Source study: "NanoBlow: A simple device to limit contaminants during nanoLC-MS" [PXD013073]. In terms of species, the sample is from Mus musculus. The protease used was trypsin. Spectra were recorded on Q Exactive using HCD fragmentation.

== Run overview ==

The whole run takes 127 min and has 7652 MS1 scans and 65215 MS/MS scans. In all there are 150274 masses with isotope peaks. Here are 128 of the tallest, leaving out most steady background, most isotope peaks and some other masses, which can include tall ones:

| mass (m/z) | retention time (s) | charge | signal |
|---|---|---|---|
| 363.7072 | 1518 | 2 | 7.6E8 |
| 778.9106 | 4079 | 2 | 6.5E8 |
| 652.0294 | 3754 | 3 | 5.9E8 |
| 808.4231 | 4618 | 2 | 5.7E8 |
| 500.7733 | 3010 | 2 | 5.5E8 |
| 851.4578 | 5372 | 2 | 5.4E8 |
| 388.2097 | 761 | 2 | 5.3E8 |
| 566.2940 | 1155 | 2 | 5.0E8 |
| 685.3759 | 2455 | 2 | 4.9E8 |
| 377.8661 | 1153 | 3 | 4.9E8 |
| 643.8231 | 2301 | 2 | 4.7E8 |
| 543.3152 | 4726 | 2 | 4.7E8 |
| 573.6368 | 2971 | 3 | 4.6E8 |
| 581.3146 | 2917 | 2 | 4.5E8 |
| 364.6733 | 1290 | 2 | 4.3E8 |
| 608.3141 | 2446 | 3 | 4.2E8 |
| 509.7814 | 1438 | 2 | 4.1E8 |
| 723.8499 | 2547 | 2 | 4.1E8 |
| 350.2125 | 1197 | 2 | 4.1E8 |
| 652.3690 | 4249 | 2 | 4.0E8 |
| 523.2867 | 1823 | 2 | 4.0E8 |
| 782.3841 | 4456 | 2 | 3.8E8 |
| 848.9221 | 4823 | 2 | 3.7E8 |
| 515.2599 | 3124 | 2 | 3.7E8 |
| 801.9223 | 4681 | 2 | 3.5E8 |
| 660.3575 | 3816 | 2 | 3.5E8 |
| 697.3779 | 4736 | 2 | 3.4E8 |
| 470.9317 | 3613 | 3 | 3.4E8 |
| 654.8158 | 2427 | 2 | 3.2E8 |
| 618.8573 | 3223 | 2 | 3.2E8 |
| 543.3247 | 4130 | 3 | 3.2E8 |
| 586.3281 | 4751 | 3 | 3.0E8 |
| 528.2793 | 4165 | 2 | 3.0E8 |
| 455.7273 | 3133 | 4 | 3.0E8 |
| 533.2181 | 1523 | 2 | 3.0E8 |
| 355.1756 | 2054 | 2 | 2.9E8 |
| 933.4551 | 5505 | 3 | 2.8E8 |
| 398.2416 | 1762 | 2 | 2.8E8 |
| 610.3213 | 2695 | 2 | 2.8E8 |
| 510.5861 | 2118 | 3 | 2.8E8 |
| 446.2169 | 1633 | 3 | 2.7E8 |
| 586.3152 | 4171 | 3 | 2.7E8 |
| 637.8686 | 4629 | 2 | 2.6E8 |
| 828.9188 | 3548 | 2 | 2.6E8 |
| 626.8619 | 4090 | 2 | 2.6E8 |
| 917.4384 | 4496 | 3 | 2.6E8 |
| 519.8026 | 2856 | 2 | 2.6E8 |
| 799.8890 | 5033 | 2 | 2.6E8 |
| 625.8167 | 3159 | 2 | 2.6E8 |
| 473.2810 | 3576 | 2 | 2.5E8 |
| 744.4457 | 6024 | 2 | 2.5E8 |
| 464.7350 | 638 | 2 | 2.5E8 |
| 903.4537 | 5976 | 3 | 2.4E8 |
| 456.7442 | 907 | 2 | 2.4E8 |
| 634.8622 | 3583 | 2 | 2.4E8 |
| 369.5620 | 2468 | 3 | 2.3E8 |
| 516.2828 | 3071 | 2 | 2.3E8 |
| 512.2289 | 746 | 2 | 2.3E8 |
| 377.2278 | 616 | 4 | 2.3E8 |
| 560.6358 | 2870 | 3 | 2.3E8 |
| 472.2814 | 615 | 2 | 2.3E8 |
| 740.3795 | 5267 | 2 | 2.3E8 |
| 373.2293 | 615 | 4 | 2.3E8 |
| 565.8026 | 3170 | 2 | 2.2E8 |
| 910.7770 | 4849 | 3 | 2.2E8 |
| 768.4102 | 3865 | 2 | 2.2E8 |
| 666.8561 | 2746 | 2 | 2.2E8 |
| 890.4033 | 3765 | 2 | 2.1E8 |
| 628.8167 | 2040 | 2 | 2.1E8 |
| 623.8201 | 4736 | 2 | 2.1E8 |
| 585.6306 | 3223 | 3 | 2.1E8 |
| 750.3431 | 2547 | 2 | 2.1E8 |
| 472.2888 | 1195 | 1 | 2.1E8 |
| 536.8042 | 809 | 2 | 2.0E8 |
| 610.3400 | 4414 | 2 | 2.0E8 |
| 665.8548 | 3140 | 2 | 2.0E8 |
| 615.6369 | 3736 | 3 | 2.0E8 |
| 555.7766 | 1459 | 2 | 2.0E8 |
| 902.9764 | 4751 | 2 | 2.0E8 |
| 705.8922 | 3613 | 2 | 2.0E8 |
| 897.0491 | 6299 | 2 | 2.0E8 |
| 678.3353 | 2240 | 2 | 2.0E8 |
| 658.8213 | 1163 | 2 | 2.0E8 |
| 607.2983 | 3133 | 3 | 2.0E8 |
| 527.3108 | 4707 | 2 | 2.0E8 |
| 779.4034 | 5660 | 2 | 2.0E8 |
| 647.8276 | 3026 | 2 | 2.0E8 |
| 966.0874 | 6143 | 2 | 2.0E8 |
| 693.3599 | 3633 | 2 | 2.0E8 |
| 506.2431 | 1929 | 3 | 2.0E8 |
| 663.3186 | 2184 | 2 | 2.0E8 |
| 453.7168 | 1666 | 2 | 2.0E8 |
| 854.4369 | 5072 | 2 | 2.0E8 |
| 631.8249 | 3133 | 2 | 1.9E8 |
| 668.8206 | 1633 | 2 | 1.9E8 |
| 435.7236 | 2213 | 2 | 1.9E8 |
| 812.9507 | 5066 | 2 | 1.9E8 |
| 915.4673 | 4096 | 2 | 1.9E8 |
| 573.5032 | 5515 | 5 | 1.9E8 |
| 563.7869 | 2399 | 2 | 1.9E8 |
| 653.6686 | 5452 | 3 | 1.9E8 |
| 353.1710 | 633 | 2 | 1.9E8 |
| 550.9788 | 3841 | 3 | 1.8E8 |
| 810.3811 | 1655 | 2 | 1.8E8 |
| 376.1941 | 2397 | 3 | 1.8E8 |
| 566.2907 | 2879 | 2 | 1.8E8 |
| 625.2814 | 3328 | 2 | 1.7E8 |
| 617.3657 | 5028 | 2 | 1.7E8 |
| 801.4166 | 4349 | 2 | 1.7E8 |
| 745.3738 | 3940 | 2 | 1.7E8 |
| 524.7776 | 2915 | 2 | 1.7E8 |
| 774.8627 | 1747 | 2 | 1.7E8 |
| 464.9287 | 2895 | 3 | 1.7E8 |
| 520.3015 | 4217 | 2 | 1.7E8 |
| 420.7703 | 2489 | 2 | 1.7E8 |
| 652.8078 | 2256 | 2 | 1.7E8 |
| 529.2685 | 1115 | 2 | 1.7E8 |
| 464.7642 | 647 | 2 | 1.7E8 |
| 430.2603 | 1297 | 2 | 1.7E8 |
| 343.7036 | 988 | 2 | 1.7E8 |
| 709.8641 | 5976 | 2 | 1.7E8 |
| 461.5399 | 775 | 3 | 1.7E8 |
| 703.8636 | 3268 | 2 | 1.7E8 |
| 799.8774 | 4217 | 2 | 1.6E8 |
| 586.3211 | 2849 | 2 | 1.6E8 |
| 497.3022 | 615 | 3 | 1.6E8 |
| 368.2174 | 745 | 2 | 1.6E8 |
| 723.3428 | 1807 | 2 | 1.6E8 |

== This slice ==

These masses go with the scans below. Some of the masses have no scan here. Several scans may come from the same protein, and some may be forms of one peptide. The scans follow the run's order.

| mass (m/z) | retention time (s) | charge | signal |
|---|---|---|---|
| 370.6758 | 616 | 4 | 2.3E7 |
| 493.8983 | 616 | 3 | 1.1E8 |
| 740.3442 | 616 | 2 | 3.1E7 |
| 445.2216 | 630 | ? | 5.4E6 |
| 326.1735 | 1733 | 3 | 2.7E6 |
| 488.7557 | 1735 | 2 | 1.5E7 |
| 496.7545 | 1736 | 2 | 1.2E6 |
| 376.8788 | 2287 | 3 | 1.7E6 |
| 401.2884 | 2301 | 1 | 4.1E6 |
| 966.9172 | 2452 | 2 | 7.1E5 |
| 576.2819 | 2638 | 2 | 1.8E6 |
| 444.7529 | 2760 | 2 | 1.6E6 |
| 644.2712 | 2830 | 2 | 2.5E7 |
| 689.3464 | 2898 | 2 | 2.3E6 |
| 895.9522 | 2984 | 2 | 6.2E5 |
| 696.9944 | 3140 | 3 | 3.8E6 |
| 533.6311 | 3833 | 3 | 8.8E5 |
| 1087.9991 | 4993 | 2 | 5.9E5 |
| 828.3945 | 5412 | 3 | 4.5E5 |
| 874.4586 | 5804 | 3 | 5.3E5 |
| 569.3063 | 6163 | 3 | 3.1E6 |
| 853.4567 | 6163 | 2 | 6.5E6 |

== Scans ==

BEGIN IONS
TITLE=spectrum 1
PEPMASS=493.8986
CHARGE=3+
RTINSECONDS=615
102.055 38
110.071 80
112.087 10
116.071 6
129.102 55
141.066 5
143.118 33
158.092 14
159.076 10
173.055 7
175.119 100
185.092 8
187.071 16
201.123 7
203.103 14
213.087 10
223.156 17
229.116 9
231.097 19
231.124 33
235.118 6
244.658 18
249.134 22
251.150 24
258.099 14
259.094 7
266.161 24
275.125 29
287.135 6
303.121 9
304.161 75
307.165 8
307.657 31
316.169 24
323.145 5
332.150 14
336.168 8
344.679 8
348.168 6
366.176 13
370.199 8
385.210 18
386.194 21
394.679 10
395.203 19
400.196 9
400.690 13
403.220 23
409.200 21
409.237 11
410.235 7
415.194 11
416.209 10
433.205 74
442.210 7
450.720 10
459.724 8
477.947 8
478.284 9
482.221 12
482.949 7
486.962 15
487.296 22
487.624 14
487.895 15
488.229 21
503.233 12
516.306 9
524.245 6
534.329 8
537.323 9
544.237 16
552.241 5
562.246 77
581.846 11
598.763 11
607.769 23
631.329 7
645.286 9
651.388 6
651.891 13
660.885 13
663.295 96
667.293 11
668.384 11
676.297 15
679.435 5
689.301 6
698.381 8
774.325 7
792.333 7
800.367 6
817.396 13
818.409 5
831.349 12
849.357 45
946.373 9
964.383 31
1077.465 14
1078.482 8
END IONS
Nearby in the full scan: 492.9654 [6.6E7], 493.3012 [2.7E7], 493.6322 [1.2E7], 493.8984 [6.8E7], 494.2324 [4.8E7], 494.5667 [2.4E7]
Annotation:
ion	m/z
y1 +R	175.119
y2 +E	304.161
y3 +E	433.205
y4 +E	562.246
y5 +T	663.295
y5 2+	332.150
y6 +E	792.333
y7 +G	849.357
y8 +D	964.383
y9 +L	1077.465
y10 2+ +H	607.769
y11 2+ +H	676.297
b2 +KH	266.161
b3 +H	403.220
b4 +L	516.306
b5 +D	631.329
b5 2+	316.169
b6 2+ +G	344.679
b7 +E	817.396
b7 2+	409.200
b8 2+ +T	459.724
b9 2+ +E	524.245
y1-NH3	158.092
y2-NH3	287.135
y3-H2O	415.194
y4-H2O	544.237
y5-H2O	645.286
y5-H2O 2+	323.145
y6-H2O	774.325
y7-H2O	831.349
y8-H2O	946.373
y10-H2O 2+	598.763
y11-H2O 2+	667.293
b2-NH3	249.134
b3-H2O	385.210
b3-NH3	386.194
b5-H2O 2+	307.165
b5-NH3 2+	307.657
b6-NH3 2+	336.168
b7-NH3	800.367
b7-H2O 2+	400.196
b7-NH3 2+	400.690
b8-H2O 2+	450.720
p-H2O 3+	487.895
internal-GE-CO	159.076
internal-DG	173.055
internal-GE	187.071
internal-LD-CO	201.123
internal-ET-CO	203.103
internal-ET-H2O	213.087
internal-HL-CO	223.156
internal-LD	229.116
internal-ET	231.097
internal-HL	251.150
internal-EE	259.094
internal-HH	275.125
internal-HLD	366.176
internal-HHLD	503.233
imm. E	102.055
imm. H	110.071
imm. R-NH3	112.087
p-H2O 3+ isotope	488.229
Best candidate: KHHLDGETEEER (prob. 0.99)

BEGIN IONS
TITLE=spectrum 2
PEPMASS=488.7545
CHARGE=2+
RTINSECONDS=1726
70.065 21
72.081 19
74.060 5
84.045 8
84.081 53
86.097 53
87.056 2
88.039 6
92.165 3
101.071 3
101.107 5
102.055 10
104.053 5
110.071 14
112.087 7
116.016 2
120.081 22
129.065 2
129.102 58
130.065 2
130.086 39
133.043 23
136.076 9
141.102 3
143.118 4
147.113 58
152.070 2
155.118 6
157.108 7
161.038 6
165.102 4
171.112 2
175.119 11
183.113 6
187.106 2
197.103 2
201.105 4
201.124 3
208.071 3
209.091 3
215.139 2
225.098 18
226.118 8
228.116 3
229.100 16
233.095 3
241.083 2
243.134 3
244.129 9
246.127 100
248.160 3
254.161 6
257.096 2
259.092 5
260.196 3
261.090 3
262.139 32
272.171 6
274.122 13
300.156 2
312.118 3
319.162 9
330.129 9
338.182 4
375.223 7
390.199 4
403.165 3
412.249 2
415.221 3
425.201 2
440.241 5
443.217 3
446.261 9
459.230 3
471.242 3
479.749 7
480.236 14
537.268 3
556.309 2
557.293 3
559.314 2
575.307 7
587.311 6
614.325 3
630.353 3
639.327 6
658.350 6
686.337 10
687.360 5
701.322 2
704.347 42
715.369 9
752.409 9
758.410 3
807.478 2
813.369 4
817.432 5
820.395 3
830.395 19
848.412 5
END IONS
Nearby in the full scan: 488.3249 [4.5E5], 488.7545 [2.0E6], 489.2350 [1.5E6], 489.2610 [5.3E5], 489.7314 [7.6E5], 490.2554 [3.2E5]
Annotation:
ion	m/z
y1 +K	147.113
y2 +D	262.139
y3 +G	319.162
y4 +A	390.199
y5 +F	537.268
y7 +PW	820.395
b2 +RP	254.161
b3 +W	440.241
b4 +F	587.311
b5 +A	658.350
b6 +G	715.369
b7 +D	830.395
y1-H2O	129.102
y1-NH3	130.086
y2-H2O	244.129
b7-NH3	813.369
a3	412.249
a4	559.314
a5	630.353
p-H2O 2+	479.749
p-NH3 2+	480.236
imm. P	70.065
imm. K-NH3	84.081
imm. D	88.039
imm. K	101.107
imm. R-NH3	112.087
imm. F	120.081
Best candidate: RPWFAGDK (prob. 0.99)

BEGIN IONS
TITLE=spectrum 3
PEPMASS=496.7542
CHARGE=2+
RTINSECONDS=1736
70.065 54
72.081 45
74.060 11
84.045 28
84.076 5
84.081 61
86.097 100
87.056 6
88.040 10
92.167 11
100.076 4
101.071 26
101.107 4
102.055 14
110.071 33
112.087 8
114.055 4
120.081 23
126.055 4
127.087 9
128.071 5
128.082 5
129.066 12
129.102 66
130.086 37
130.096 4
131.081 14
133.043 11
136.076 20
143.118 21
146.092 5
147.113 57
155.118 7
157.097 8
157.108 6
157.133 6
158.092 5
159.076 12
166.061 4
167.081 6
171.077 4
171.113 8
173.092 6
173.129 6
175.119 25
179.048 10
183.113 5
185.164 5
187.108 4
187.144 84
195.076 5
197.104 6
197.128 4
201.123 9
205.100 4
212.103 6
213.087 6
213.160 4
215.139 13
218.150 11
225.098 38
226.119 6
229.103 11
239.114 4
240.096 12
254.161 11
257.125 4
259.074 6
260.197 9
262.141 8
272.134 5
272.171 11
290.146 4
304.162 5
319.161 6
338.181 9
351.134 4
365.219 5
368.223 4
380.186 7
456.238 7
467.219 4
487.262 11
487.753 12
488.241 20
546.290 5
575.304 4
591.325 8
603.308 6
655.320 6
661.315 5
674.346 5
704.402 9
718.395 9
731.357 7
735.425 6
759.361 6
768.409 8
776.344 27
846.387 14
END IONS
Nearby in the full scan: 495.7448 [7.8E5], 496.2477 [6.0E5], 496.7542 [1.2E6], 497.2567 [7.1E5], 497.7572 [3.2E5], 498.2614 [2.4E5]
Compared with scan 2, this peptide measures about 16.00 Da heavier. Recurring here: that scan's b2, y1, y2 and y3. Shifted by that mass: that scan's b3 to 456.238, b4 to 603.308, b5 to 674.346, b6 to 731.357, b7 to 846.387.
Annotation:
ion	m/z
y1 +K	147.113
y2 +D	262.141
y3 +G	319.161
b2 +RP	254.161
b3 +W[Oxidation]	456.238
b4 +F	603.308
b5 +A	674.346
b6 +G	731.357
b7 +D	846.387
y1-H2O	129.102
y1-NH3	130.086
p-H2O 2+	487.753
p-NH3 2+	488.241
imm. P	70.065
imm. K-NH3	84.081
imm. D	88.040
imm. K	101.107
imm. R-NH3	112.087
imm. F	120.081
Best candidate: RPW[Oxidation]FAGDK (prob. 0.75) or other (prob. 0.25)

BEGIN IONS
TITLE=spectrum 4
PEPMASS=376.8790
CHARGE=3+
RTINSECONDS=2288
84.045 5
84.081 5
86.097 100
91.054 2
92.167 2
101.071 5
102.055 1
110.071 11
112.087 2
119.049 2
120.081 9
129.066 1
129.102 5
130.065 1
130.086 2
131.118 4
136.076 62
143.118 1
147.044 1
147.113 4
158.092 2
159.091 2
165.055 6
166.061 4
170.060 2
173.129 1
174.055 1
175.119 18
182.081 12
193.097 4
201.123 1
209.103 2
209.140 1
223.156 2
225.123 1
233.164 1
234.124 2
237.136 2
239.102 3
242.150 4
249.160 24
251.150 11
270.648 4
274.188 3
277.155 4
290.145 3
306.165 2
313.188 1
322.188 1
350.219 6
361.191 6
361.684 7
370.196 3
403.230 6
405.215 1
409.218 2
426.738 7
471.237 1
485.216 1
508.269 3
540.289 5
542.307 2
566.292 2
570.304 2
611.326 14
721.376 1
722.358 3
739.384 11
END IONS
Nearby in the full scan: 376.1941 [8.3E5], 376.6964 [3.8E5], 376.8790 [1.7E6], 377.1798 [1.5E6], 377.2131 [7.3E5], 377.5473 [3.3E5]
Annotation:
ion	m/z
y1 +R	175.119
y2 +D	290.145
y3 +I	403.230
y4 +H	540.289
y4 2+	270.648
y5 +A	611.326
y5 2+	306.165
y6 +Q	739.384
y6 2+	370.196
y7 2+ +I	426.738
y8 2+ +Y	508.269
b2 +IY	277.155
y1-NH3	158.092
y6-H2O	721.376
y6-NH3	722.358
y6-H2O 2+	361.191
y6-NH3 2+	361.684
a2	249.160
internal-AH	209.103
internal-HI-CO	223.156
internal-IQ	242.150
internal-HI	251.150
internal-IQA	313.188
internal-AHI	322.188
internal-YIQ	405.215
imm. Q-NH3	84.045
imm. L/I	86.097
imm. Q	101.071
imm. H	110.071
imm. R-NH3	112.087
imm. Y	136.076
Best candidate: IYIQAHIDR (prob. 0.99)

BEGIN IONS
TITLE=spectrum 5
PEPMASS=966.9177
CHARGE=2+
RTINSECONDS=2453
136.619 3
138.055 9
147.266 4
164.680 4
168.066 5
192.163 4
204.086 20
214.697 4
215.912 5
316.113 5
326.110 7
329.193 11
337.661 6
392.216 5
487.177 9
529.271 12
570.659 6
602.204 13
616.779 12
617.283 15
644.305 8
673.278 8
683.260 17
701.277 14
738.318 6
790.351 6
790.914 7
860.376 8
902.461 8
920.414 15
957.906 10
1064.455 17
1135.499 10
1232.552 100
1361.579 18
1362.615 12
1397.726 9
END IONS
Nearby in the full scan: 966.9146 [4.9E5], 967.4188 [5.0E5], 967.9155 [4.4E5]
Annotation:
ion	m/z
y3 +GPR	329.193
y5 +AE	529.271
y6 +D	644.305
y8 +FE	920.414
y10 +GS	1064.455
y11 +A	1135.499
y12 +P	1232.552
y12 2+	616.779
y13 +E	1361.579
b8	701.277
b8-H2O	683.260
a8	673.278
p-H2O 2+	957.906
internal-GEE	316.113
y12 2+ isotope	617.283
Best candidate: VDGGGGEEPAGSFEDAEGPR (prob. 0.90)

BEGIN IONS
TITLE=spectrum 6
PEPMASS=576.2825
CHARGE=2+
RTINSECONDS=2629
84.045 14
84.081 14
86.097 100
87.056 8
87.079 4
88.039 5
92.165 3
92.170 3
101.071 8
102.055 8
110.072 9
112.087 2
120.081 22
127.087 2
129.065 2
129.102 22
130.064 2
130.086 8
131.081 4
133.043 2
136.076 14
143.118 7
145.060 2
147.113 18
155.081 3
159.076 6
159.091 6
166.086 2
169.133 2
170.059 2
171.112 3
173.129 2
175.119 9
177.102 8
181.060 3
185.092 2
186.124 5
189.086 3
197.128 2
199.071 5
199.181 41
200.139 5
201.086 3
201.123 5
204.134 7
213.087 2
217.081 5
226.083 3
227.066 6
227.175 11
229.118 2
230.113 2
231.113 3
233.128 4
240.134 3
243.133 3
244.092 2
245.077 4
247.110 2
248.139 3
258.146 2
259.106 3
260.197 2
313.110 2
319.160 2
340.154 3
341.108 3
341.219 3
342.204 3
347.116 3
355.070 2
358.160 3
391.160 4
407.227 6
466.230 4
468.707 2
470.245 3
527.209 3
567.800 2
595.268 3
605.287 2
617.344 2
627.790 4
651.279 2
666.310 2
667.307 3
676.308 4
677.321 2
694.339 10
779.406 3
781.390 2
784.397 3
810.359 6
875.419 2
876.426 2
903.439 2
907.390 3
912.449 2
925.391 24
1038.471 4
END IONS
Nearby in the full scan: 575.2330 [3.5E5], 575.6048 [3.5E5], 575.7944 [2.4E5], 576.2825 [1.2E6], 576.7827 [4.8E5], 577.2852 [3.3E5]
Annotation:
ion	m/z
y1 +K	147.113
y2 +G	204.134
y3 +D	319.160
y4 +F	466.230
y5 +E	595.268
y6 +A	666.310
y8 +GS	810.359
y9 +D	925.391
y10 +L	1038.471
b2 +LL	227.175
b3 +D	342.204
y1-H2O	129.102
y1-NH3	130.086
y2-H2O	186.124
a2	199.181
internal-SA-CO	131.081
internal-GS	145.060
internal-SA	159.076
internal-AE	201.086
internal-LD-CO	201.123
internal-LD	229.118
imm. E-H2O	84.045
imm. K-NH3	84.081
imm. L/I	86.097
imm. D	88.039
imm. E	102.055
imm. F	120.081
Best candidate: LLDGSAEFDGK (prob. 0.99)

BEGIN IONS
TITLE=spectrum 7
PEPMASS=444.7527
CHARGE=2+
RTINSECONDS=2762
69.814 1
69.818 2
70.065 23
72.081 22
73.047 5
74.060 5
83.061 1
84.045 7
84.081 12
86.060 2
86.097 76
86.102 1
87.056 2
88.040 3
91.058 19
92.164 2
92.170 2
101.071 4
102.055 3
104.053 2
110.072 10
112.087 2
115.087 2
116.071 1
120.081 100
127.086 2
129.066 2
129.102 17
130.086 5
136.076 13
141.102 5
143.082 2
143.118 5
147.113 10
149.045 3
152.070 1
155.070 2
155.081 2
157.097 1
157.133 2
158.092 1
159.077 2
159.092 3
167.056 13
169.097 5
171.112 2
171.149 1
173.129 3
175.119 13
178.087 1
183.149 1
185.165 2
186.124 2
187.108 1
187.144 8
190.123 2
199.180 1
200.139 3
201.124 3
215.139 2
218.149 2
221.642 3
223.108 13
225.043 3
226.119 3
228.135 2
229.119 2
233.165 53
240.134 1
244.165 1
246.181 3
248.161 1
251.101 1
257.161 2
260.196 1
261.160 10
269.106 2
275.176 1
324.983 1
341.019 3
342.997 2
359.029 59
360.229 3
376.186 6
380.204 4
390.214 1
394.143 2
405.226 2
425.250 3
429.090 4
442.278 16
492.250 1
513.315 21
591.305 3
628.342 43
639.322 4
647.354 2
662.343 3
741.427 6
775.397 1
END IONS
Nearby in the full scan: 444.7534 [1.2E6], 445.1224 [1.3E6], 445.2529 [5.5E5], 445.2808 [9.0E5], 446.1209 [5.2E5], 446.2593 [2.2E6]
Annotation:
ion	m/z
y1 +R	175.119
y4 +PAV	442.278
y4 2+	221.642
y5 +A	513.315
y5 2+	257.161
y6 +D	628.342
y7 +L	741.427
b2 +FL	261.160
b3 +D	376.186
y1-NH3	158.092
y4-NH3	425.250
a2	233.165
internal-AP-CO	141.102
internal-AV-CO	143.118
internal-AP	169.097
internal-AV	171.112
internal-LD-CO	201.124
internal-LD	229.119
internal-APA	240.134
imm. P	70.065
imm. V	72.081
imm. L/I	86.097
imm. D	88.040
imm. R-NH3	112.087
imm. F	120.081
Best candidate: FLDAPAVR (prob. 0.95)

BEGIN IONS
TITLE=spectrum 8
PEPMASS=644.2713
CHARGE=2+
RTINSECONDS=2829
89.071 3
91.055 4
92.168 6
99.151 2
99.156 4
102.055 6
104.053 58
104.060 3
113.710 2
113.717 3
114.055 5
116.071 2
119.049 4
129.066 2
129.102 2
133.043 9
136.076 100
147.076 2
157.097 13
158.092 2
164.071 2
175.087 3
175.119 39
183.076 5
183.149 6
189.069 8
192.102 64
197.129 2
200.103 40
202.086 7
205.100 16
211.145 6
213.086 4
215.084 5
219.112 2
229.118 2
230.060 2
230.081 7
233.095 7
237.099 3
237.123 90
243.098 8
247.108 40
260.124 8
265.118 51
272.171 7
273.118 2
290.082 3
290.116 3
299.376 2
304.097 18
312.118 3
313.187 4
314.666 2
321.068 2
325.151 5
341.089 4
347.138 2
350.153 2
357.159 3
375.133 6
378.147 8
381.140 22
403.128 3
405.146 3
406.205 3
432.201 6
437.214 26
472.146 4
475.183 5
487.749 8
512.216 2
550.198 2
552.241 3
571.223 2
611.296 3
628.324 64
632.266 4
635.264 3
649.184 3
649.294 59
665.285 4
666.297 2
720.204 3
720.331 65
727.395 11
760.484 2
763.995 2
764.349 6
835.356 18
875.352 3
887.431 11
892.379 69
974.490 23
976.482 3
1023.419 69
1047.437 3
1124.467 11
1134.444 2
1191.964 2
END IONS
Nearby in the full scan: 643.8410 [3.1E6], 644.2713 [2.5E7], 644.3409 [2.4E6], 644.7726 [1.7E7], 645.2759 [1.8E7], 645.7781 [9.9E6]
Annotation:
ion	m/z
y1 +R	175.119
y3 +FD	437.214
y4 +D	552.241
y5 +P	649.294
y5 2+	325.151
y6 +A	720.331
y7 +D	835.356
y8 +G	892.379
y9 +M	1023.419
y9 2+	512.216
y10 +T	1124.467
b2 +YT	265.118
y1-NH3	158.092
y2-NH3	273.118
y5-NH3	632.266
y8-NH3	875.352
b2-H2O	247.108
b3-H2O	378.147
b5-H2O	550.198
a2	237.123
p-H2O 2+	635.264
internal-MG	189.069
internal-TM-CO	205.100
internal-PD	213.086
internal-TM-H2O	215.084
internal-TM	233.095
internal-TMG	290.116
internal-MGD	304.097
internal-MGDA	375.133
internal-TMGD	405.146
internal-PDFD	475.183
imm. M	104.053
imm. Y	136.076
Best candidate: YTMGDAPDFDR (prob. 0.99)

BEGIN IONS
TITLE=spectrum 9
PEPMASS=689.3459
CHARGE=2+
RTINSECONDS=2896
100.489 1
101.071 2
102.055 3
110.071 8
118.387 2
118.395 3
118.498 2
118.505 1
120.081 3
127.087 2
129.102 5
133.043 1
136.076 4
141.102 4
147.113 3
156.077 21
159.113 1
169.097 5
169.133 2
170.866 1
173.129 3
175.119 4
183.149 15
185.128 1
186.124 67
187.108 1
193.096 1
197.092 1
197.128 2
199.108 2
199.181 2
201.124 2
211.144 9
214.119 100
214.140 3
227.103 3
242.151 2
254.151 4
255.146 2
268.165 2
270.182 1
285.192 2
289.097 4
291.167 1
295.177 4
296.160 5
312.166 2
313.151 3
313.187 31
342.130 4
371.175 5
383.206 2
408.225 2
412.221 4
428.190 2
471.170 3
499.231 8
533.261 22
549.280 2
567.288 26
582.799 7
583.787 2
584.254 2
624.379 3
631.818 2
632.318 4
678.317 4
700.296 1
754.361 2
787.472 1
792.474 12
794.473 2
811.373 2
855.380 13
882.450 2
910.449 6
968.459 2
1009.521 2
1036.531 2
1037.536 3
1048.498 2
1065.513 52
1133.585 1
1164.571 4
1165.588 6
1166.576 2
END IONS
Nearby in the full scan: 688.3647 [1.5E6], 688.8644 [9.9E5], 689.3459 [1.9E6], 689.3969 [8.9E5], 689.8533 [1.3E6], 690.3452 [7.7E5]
Annotation:
ion	m/z
y1 +H	156.077
y2 +V	255.146
y3 +G	312.166
y4 +A	383.206
y6 +PS	567.288
y8 +C[Carbamidomethyl]Q	855.380
y8 2+	428.190
y9 +I	968.459
y10 +P	1065.513
y10 2+	533.261
y11 +V	1164.571
y11 2+	582.799
y12 2+ +V	632.318
b2 +NV	214.119
b3 +V	313.187
y6-H2O	549.280
y7-NH3	678.317
y10-NH3	1048.498
b2-NH3	197.092
b3-H2O	295.177
b3-NH3	296.160
a2	186.124
a3	285.192
internal-VP-CO	169.133
internal-PI-CO	183.149
internal-VP	197.128
internal-PI	211.144
internal-C[Carbamidomethyl]Q	289.097
internal-QPS	313.151
internal-PIC[Carbamidomethyl]	371.175
internal-PSAGV	412.221
internal-PIC[Carbamidomethyl]Q	499.231
imm. Q	101.071
imm. H	110.071
imm. C(cam)	133.043
Best candidate: NVVPIC[Carbamidomethyl]QPSAGVH (prob. 0.99)

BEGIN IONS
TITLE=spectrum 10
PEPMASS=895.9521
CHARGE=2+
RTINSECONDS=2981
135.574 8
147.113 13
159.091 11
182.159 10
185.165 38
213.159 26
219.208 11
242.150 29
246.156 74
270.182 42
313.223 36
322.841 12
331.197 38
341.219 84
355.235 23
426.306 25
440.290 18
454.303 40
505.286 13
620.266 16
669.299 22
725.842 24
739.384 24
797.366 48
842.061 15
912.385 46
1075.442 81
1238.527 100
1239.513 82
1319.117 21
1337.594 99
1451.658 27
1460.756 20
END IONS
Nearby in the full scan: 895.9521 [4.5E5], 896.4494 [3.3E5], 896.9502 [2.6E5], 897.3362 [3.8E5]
Annotation:
ion	m/z
y2 +AR	246.156
y7	797.366
y8 +D	912.385
y9 +Y	1075.442
y10 +Y	1238.527
y11 +V	1337.594
y11 2+	669.299
y12 2+ +I	725.842
b2 +LV	213.159
b3 +G	270.182
b4 +A	341.219
b5 +I	454.303
a2	185.165
a4	313.223
a5	426.306
internal-GAI	242.150
Best candidate: LVGAIVYYDGQHNDAR (prob. 0.99)

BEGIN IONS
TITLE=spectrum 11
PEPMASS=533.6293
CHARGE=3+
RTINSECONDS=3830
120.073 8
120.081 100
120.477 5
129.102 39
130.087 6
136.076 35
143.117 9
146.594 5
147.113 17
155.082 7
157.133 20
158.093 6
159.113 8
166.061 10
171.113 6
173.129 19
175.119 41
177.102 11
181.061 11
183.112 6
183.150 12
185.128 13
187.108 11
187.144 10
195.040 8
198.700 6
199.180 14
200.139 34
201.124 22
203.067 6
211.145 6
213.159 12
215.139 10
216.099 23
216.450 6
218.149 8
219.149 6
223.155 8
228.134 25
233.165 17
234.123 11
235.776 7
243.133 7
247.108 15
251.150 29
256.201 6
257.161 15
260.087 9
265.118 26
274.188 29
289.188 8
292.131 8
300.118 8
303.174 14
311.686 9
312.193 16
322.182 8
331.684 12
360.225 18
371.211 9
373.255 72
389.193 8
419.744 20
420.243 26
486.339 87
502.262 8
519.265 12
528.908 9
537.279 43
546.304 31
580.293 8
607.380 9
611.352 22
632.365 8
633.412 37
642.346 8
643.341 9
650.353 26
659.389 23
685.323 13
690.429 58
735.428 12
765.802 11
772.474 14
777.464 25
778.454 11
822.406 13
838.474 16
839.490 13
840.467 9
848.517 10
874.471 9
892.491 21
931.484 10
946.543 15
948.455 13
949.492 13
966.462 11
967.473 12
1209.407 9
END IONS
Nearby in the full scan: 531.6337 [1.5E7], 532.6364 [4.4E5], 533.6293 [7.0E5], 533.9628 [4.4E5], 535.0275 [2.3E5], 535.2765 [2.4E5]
Annotation:
ion	m/z
y1 +R	175.119
y2 +V	274.188
y3 +V	373.255
y4 +L	486.339
y5 +F	633.412
y6 +G	690.429
y7 +S	777.464
y8 +D	892.491
b2 +LH	251.150
b5 +TAN	537.279
b6 +L	650.353
b8 +GD	822.406
b10 +SG	966.462
y1-NH3	158.093
y2-NH3	257.161
y8-H2O	874.471
b5-H2O	519.265
b10-H2O	948.455
a2	223.155
internal-LG-CO	143.117
internal-LG	171.113
internal-NL-CO	200.139
internal-DS	203.067
internal-LV	213.159
internal-NL	228.134
internal-GDS	260.087
internal-SGF	292.131
internal-FLV	360.225
imm. F	120.081
b10 isotope	967.473
Best candidate: LHTANLGDSGFLVVR (prob. 0.99)

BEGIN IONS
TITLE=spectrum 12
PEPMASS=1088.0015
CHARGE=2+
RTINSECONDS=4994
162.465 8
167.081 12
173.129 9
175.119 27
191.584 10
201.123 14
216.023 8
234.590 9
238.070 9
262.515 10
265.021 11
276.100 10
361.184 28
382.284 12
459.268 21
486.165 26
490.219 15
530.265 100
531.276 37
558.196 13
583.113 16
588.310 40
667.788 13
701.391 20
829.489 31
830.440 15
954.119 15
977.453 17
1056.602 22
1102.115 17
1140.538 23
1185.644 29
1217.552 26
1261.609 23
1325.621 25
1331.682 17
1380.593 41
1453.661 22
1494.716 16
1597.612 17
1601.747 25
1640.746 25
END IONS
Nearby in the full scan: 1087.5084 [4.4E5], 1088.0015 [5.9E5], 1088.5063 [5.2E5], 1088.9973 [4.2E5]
Annotation:
ion	m/z
y1 +R	175.119
y5	530.265
y13	1380.593
y15 +FI	1640.746
b2 +SL	201.123
a2	173.129
Best candidate: SLEGFFIYEEEGSGVPGSNR via the M+1 peak (prob. 0.80) or other (prob. 0.20)

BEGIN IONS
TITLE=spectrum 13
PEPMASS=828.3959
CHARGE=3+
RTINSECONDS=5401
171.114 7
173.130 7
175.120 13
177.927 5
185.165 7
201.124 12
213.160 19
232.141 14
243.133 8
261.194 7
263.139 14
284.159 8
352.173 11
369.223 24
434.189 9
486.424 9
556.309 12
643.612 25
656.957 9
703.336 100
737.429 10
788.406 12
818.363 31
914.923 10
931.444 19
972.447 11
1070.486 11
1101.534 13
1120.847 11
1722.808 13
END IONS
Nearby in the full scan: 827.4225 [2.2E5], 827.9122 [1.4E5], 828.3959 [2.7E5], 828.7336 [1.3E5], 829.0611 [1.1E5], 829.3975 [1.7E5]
Annotation:
ion	m/z
y1 +R	175.120
y2 +G	232.141
y7	703.336
y7 2+	352.173
y8 +D	818.363
y9 +L	931.444
y20 2+	1070.486
b2 +IV	213.160
a2	185.165
internal-GL	171.114
Best candidate: IVMPGYYSPENMGLLDPATSDGR (prob. 0.90)

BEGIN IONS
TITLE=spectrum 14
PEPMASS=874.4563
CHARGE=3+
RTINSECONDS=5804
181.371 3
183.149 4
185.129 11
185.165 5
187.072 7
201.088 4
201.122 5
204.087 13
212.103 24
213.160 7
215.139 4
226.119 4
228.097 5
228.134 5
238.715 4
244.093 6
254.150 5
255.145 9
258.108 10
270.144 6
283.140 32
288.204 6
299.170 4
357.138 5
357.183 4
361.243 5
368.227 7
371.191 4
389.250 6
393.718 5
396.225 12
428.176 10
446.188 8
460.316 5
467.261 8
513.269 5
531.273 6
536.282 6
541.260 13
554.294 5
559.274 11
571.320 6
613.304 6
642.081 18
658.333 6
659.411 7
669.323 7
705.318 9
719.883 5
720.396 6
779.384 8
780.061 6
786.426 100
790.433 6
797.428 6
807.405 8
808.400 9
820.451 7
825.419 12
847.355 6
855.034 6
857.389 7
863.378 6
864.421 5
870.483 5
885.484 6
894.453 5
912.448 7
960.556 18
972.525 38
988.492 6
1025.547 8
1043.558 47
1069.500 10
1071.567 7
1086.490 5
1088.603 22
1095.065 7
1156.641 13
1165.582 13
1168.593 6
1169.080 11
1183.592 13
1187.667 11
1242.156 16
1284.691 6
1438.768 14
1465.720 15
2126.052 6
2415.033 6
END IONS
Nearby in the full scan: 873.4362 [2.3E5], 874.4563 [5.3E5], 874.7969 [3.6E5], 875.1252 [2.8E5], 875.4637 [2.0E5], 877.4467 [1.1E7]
Annotation:
ion	m/z
y2 +LR	288.204
y3 +T	389.250
y6 +PNW	786.426
y6 2+	393.718
y7 +V	885.484
y8 +S	972.525
y9 +A	1043.558
y10 +I	1156.641
y12 +GA	1284.691
y14 +PG	1438.768
y14 2+	719.883
b5	428.176
b8 +GAL	669.323
b10 +GV	825.419
b11 +S	912.448
b14 +ISA	1183.592
b18	1465.720
y9-H2O	1025.547
y23-H2O 2+	1088.603
b10-H2O	807.405
b14-H2O	1165.582
internal-AL	185.129
internal-AD	187.072
internal-SI	201.122
internal-PN	212.103
internal-TL	215.139
internal-APG	226.119
internal-ADG	244.093
internal-APGG	283.140
internal-GALG	299.170
internal-PGGAI	396.225
internal-PGGAIA	467.261
Best candidate: GPSADGALGVSISAPGGAIASVPNWTLR (prob. 0.90)

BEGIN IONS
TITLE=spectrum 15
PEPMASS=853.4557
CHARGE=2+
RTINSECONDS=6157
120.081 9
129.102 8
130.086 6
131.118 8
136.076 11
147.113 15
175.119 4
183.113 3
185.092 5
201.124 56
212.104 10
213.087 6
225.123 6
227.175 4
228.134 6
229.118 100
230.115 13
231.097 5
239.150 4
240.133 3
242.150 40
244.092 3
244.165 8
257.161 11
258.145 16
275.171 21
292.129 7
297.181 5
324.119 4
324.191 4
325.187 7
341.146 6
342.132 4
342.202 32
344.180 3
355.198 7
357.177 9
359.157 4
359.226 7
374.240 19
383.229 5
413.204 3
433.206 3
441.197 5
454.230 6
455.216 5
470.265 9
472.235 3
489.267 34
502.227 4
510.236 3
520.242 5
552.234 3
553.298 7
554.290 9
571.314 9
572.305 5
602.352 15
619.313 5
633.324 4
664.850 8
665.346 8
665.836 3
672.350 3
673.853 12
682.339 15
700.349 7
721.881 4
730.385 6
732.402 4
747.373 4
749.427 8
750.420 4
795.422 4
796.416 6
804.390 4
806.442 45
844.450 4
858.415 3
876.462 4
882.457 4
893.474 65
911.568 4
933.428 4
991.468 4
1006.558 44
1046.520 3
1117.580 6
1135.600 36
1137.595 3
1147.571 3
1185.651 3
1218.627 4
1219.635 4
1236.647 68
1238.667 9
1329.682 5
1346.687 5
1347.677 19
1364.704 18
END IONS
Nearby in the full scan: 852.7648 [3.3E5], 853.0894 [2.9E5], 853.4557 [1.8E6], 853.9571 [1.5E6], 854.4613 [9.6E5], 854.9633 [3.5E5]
Annotation:
ion	m/z
y1 +K	147.113
y2 +Q	275.171
y3 +V	374.240
y4 +D	489.267
y5 +L	602.352
y6 +F	749.427
y7 +G	806.442
y8 +S	893.474
y9 +L	1006.558
y10 +E	1135.600
y11 +T	1236.647
y12 +Q	1364.704
b2 +DL	229.118
b3 +L	342.202
b4 +Q	470.265
b5 +T	571.314
b6 +E	700.349
y1-H2O	129.102
y1-NH3	130.086
y2-H2O	257.161
y2-NH3	258.145
y10-H2O	1117.580
y11-H2O	1218.627
y12-H2O	1346.687
y12-NH3	1347.677
y12-H2O 2+	673.853
b3-H2O	324.191
b5-H2O	553.298
b6-H2O	682.339
b7-H2O	795.422
b7-NH3	796.416
b8-H2O	882.457
a2	201.124
p-H2O 2+	844.450
internal-QT-H2O	212.104
internal-TE-H2O	213.087
internal-LL	227.175
internal-VQ	228.134
internal-QT	230.115
internal-TE	231.097
internal-LQ	242.150
internal-SGF	292.129
internal-QTE-H2O	341.146
internal-TEL	344.180
internal-QTE	359.157
internal-GFLD	433.206
imm. F	120.081
y11-H2O isotope	1219.635
Best candidate: DLLQTELSGFLDVQK (prob. 0.99)

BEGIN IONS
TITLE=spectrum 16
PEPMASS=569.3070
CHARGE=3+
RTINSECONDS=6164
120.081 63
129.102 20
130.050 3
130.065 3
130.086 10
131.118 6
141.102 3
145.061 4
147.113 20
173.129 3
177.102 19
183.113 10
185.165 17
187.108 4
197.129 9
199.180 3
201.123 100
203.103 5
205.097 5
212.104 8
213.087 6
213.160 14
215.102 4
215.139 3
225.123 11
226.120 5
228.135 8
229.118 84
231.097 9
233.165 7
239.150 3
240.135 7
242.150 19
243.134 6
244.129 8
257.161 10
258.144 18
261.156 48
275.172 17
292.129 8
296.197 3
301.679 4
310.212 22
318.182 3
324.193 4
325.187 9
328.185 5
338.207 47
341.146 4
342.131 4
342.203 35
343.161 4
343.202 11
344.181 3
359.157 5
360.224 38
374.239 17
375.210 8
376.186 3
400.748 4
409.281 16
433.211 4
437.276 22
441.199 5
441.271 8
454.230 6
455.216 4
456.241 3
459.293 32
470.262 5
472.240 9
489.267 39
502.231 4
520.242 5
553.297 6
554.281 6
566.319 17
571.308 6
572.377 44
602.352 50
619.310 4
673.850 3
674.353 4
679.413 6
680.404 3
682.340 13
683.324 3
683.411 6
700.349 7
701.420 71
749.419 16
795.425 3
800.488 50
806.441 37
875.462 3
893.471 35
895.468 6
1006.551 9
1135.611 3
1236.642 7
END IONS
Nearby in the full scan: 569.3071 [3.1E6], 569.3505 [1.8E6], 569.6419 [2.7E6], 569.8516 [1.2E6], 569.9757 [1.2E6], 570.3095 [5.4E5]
Same neutral mass as scan 15, at another charge and at about the same time. The peaks in common include scan 15's y3, y4, y5, y6, y7, y8, y9 and y11.
Annotation:
ion	m/z
y1 +K	147.113
y2 +Q	275.172
y3 +V	374.239
y4 +D	489.267
y5 +L	602.352
y5 2+	301.679
y6 +F	749.419
y6 2+	375.210
y7 +G	806.441
y8 +S	893.471
y9 +L	1006.551
y11 +TE	1236.642
b2 +DL	229.118
b3 +L	342.203
b4 +Q	470.262
b5 +T	571.308
b6 +E	700.349
y1-H2O	129.102
y1-NH3	130.086
y2-H2O	257.161
y2-NH3	258.144
y4-NH3	472.240
y8-H2O	875.462
y12-H2O 2+	673.850
b3-H2O	324.193
b5-H2O	553.297
b5-NH3	554.281
b6-H2O	682.340
b6-NH3	683.324
b7-H2O	795.425
a2	201.123
internal-SG	145.061
internal-GF-CO	177.102
internal-DV-CO	187.108
internal-TE-CO	203.103
internal-GF	205.097
internal-TE-H2O	213.087
internal-DV	215.102
internal-EL-CO	215.139
internal-EL-H2O	225.123
internal-VQ	228.135
internal-TE	231.097
internal-LQ	242.150
internal-EL	243.134
internal-SGF	292.129
internal-GFL	318.182
internal-LDV	328.185
internal-QTE-H2O	341.146
internal-DVQ	343.161
internal-TEL	344.181
internal-QTE	359.157
internal-FLD	376.186
internal-GFLD	433.211
imm. F	120.081
y12-H2O 2+ isotope	674.353
Best candidate: DLLQTELSGFLDVQK (prob. 0.99)

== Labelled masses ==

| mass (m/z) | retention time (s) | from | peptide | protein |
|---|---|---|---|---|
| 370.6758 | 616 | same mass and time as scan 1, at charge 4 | KHHLDGETEEER | Gstm1 |
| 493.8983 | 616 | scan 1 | KHHLDGETEEER | Gstm1 |
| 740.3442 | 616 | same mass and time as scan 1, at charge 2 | KHHLDGETEEER | Gstm1 |
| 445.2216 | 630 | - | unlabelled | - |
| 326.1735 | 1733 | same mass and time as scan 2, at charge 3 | RPWFAGDK | Gstm1 (or a close relative) |
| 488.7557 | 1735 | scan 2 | RPWFAGDK | Gstm1 (or a close relative) |
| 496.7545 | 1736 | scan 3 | RPW[Oxidation]FAGDK (uncertain) | Gstm1 (or a close relative), if the peptide is right |
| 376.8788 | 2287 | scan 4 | IYIQAHIDR | Prkcb |
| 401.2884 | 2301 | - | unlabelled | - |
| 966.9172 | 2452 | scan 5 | VDGGGGEEPAGSFEDAEGPR | Hcn1 |
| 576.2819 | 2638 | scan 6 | LLDGSAEFDGK | Igsf21 |
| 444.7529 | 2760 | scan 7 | FLDAPAVR | Pdhb |
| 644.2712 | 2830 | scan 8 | YTMGDAPDFDR | Gstm1 |
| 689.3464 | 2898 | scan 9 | NVVPIC[Carbamidomethyl]QPSAGVH | Gpd2 |
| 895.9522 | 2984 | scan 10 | LVGAIVYYDGQHNDAR | Gpd2 |
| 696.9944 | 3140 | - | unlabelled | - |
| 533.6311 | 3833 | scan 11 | LHTANLGDSGFLVVR | Pptc7 |
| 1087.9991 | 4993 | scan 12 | SLEGFFIYEEEGSGVPGSNR via the M+1 peak (uncertain) | Rftn2, if the peptide is right |
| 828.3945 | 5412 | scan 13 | IVMPGYYSPENMGLLDPATSDGR | Gpd2 |
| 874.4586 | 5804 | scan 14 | GPSADGALGVSISAPGGAIASVPNWTLR | Tpp2 |
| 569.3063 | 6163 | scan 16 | DLLQTELSGFLDVQK | S100a1 |
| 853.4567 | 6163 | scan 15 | DLLQTELSGFLDVQK | S100a1 |

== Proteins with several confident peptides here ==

- Scans 1, 2 and 8: 3 peptides of Glutathione S-transferase Mu 1 (Gstm1, P10649). These scans cover residues 33-43, 83-94 and 145-152 of its 218 residues. 1 of the peptides could also come from a close relative. Scan 3 may belong here too.
- Scans 9, 10 and 13: 3 peptides of Glycerol-3-phosphate dehydrogenase, mitochondrial (Gpd2, Q64521). These scans cover residues 212-227 and 304-339 of its 727 residues.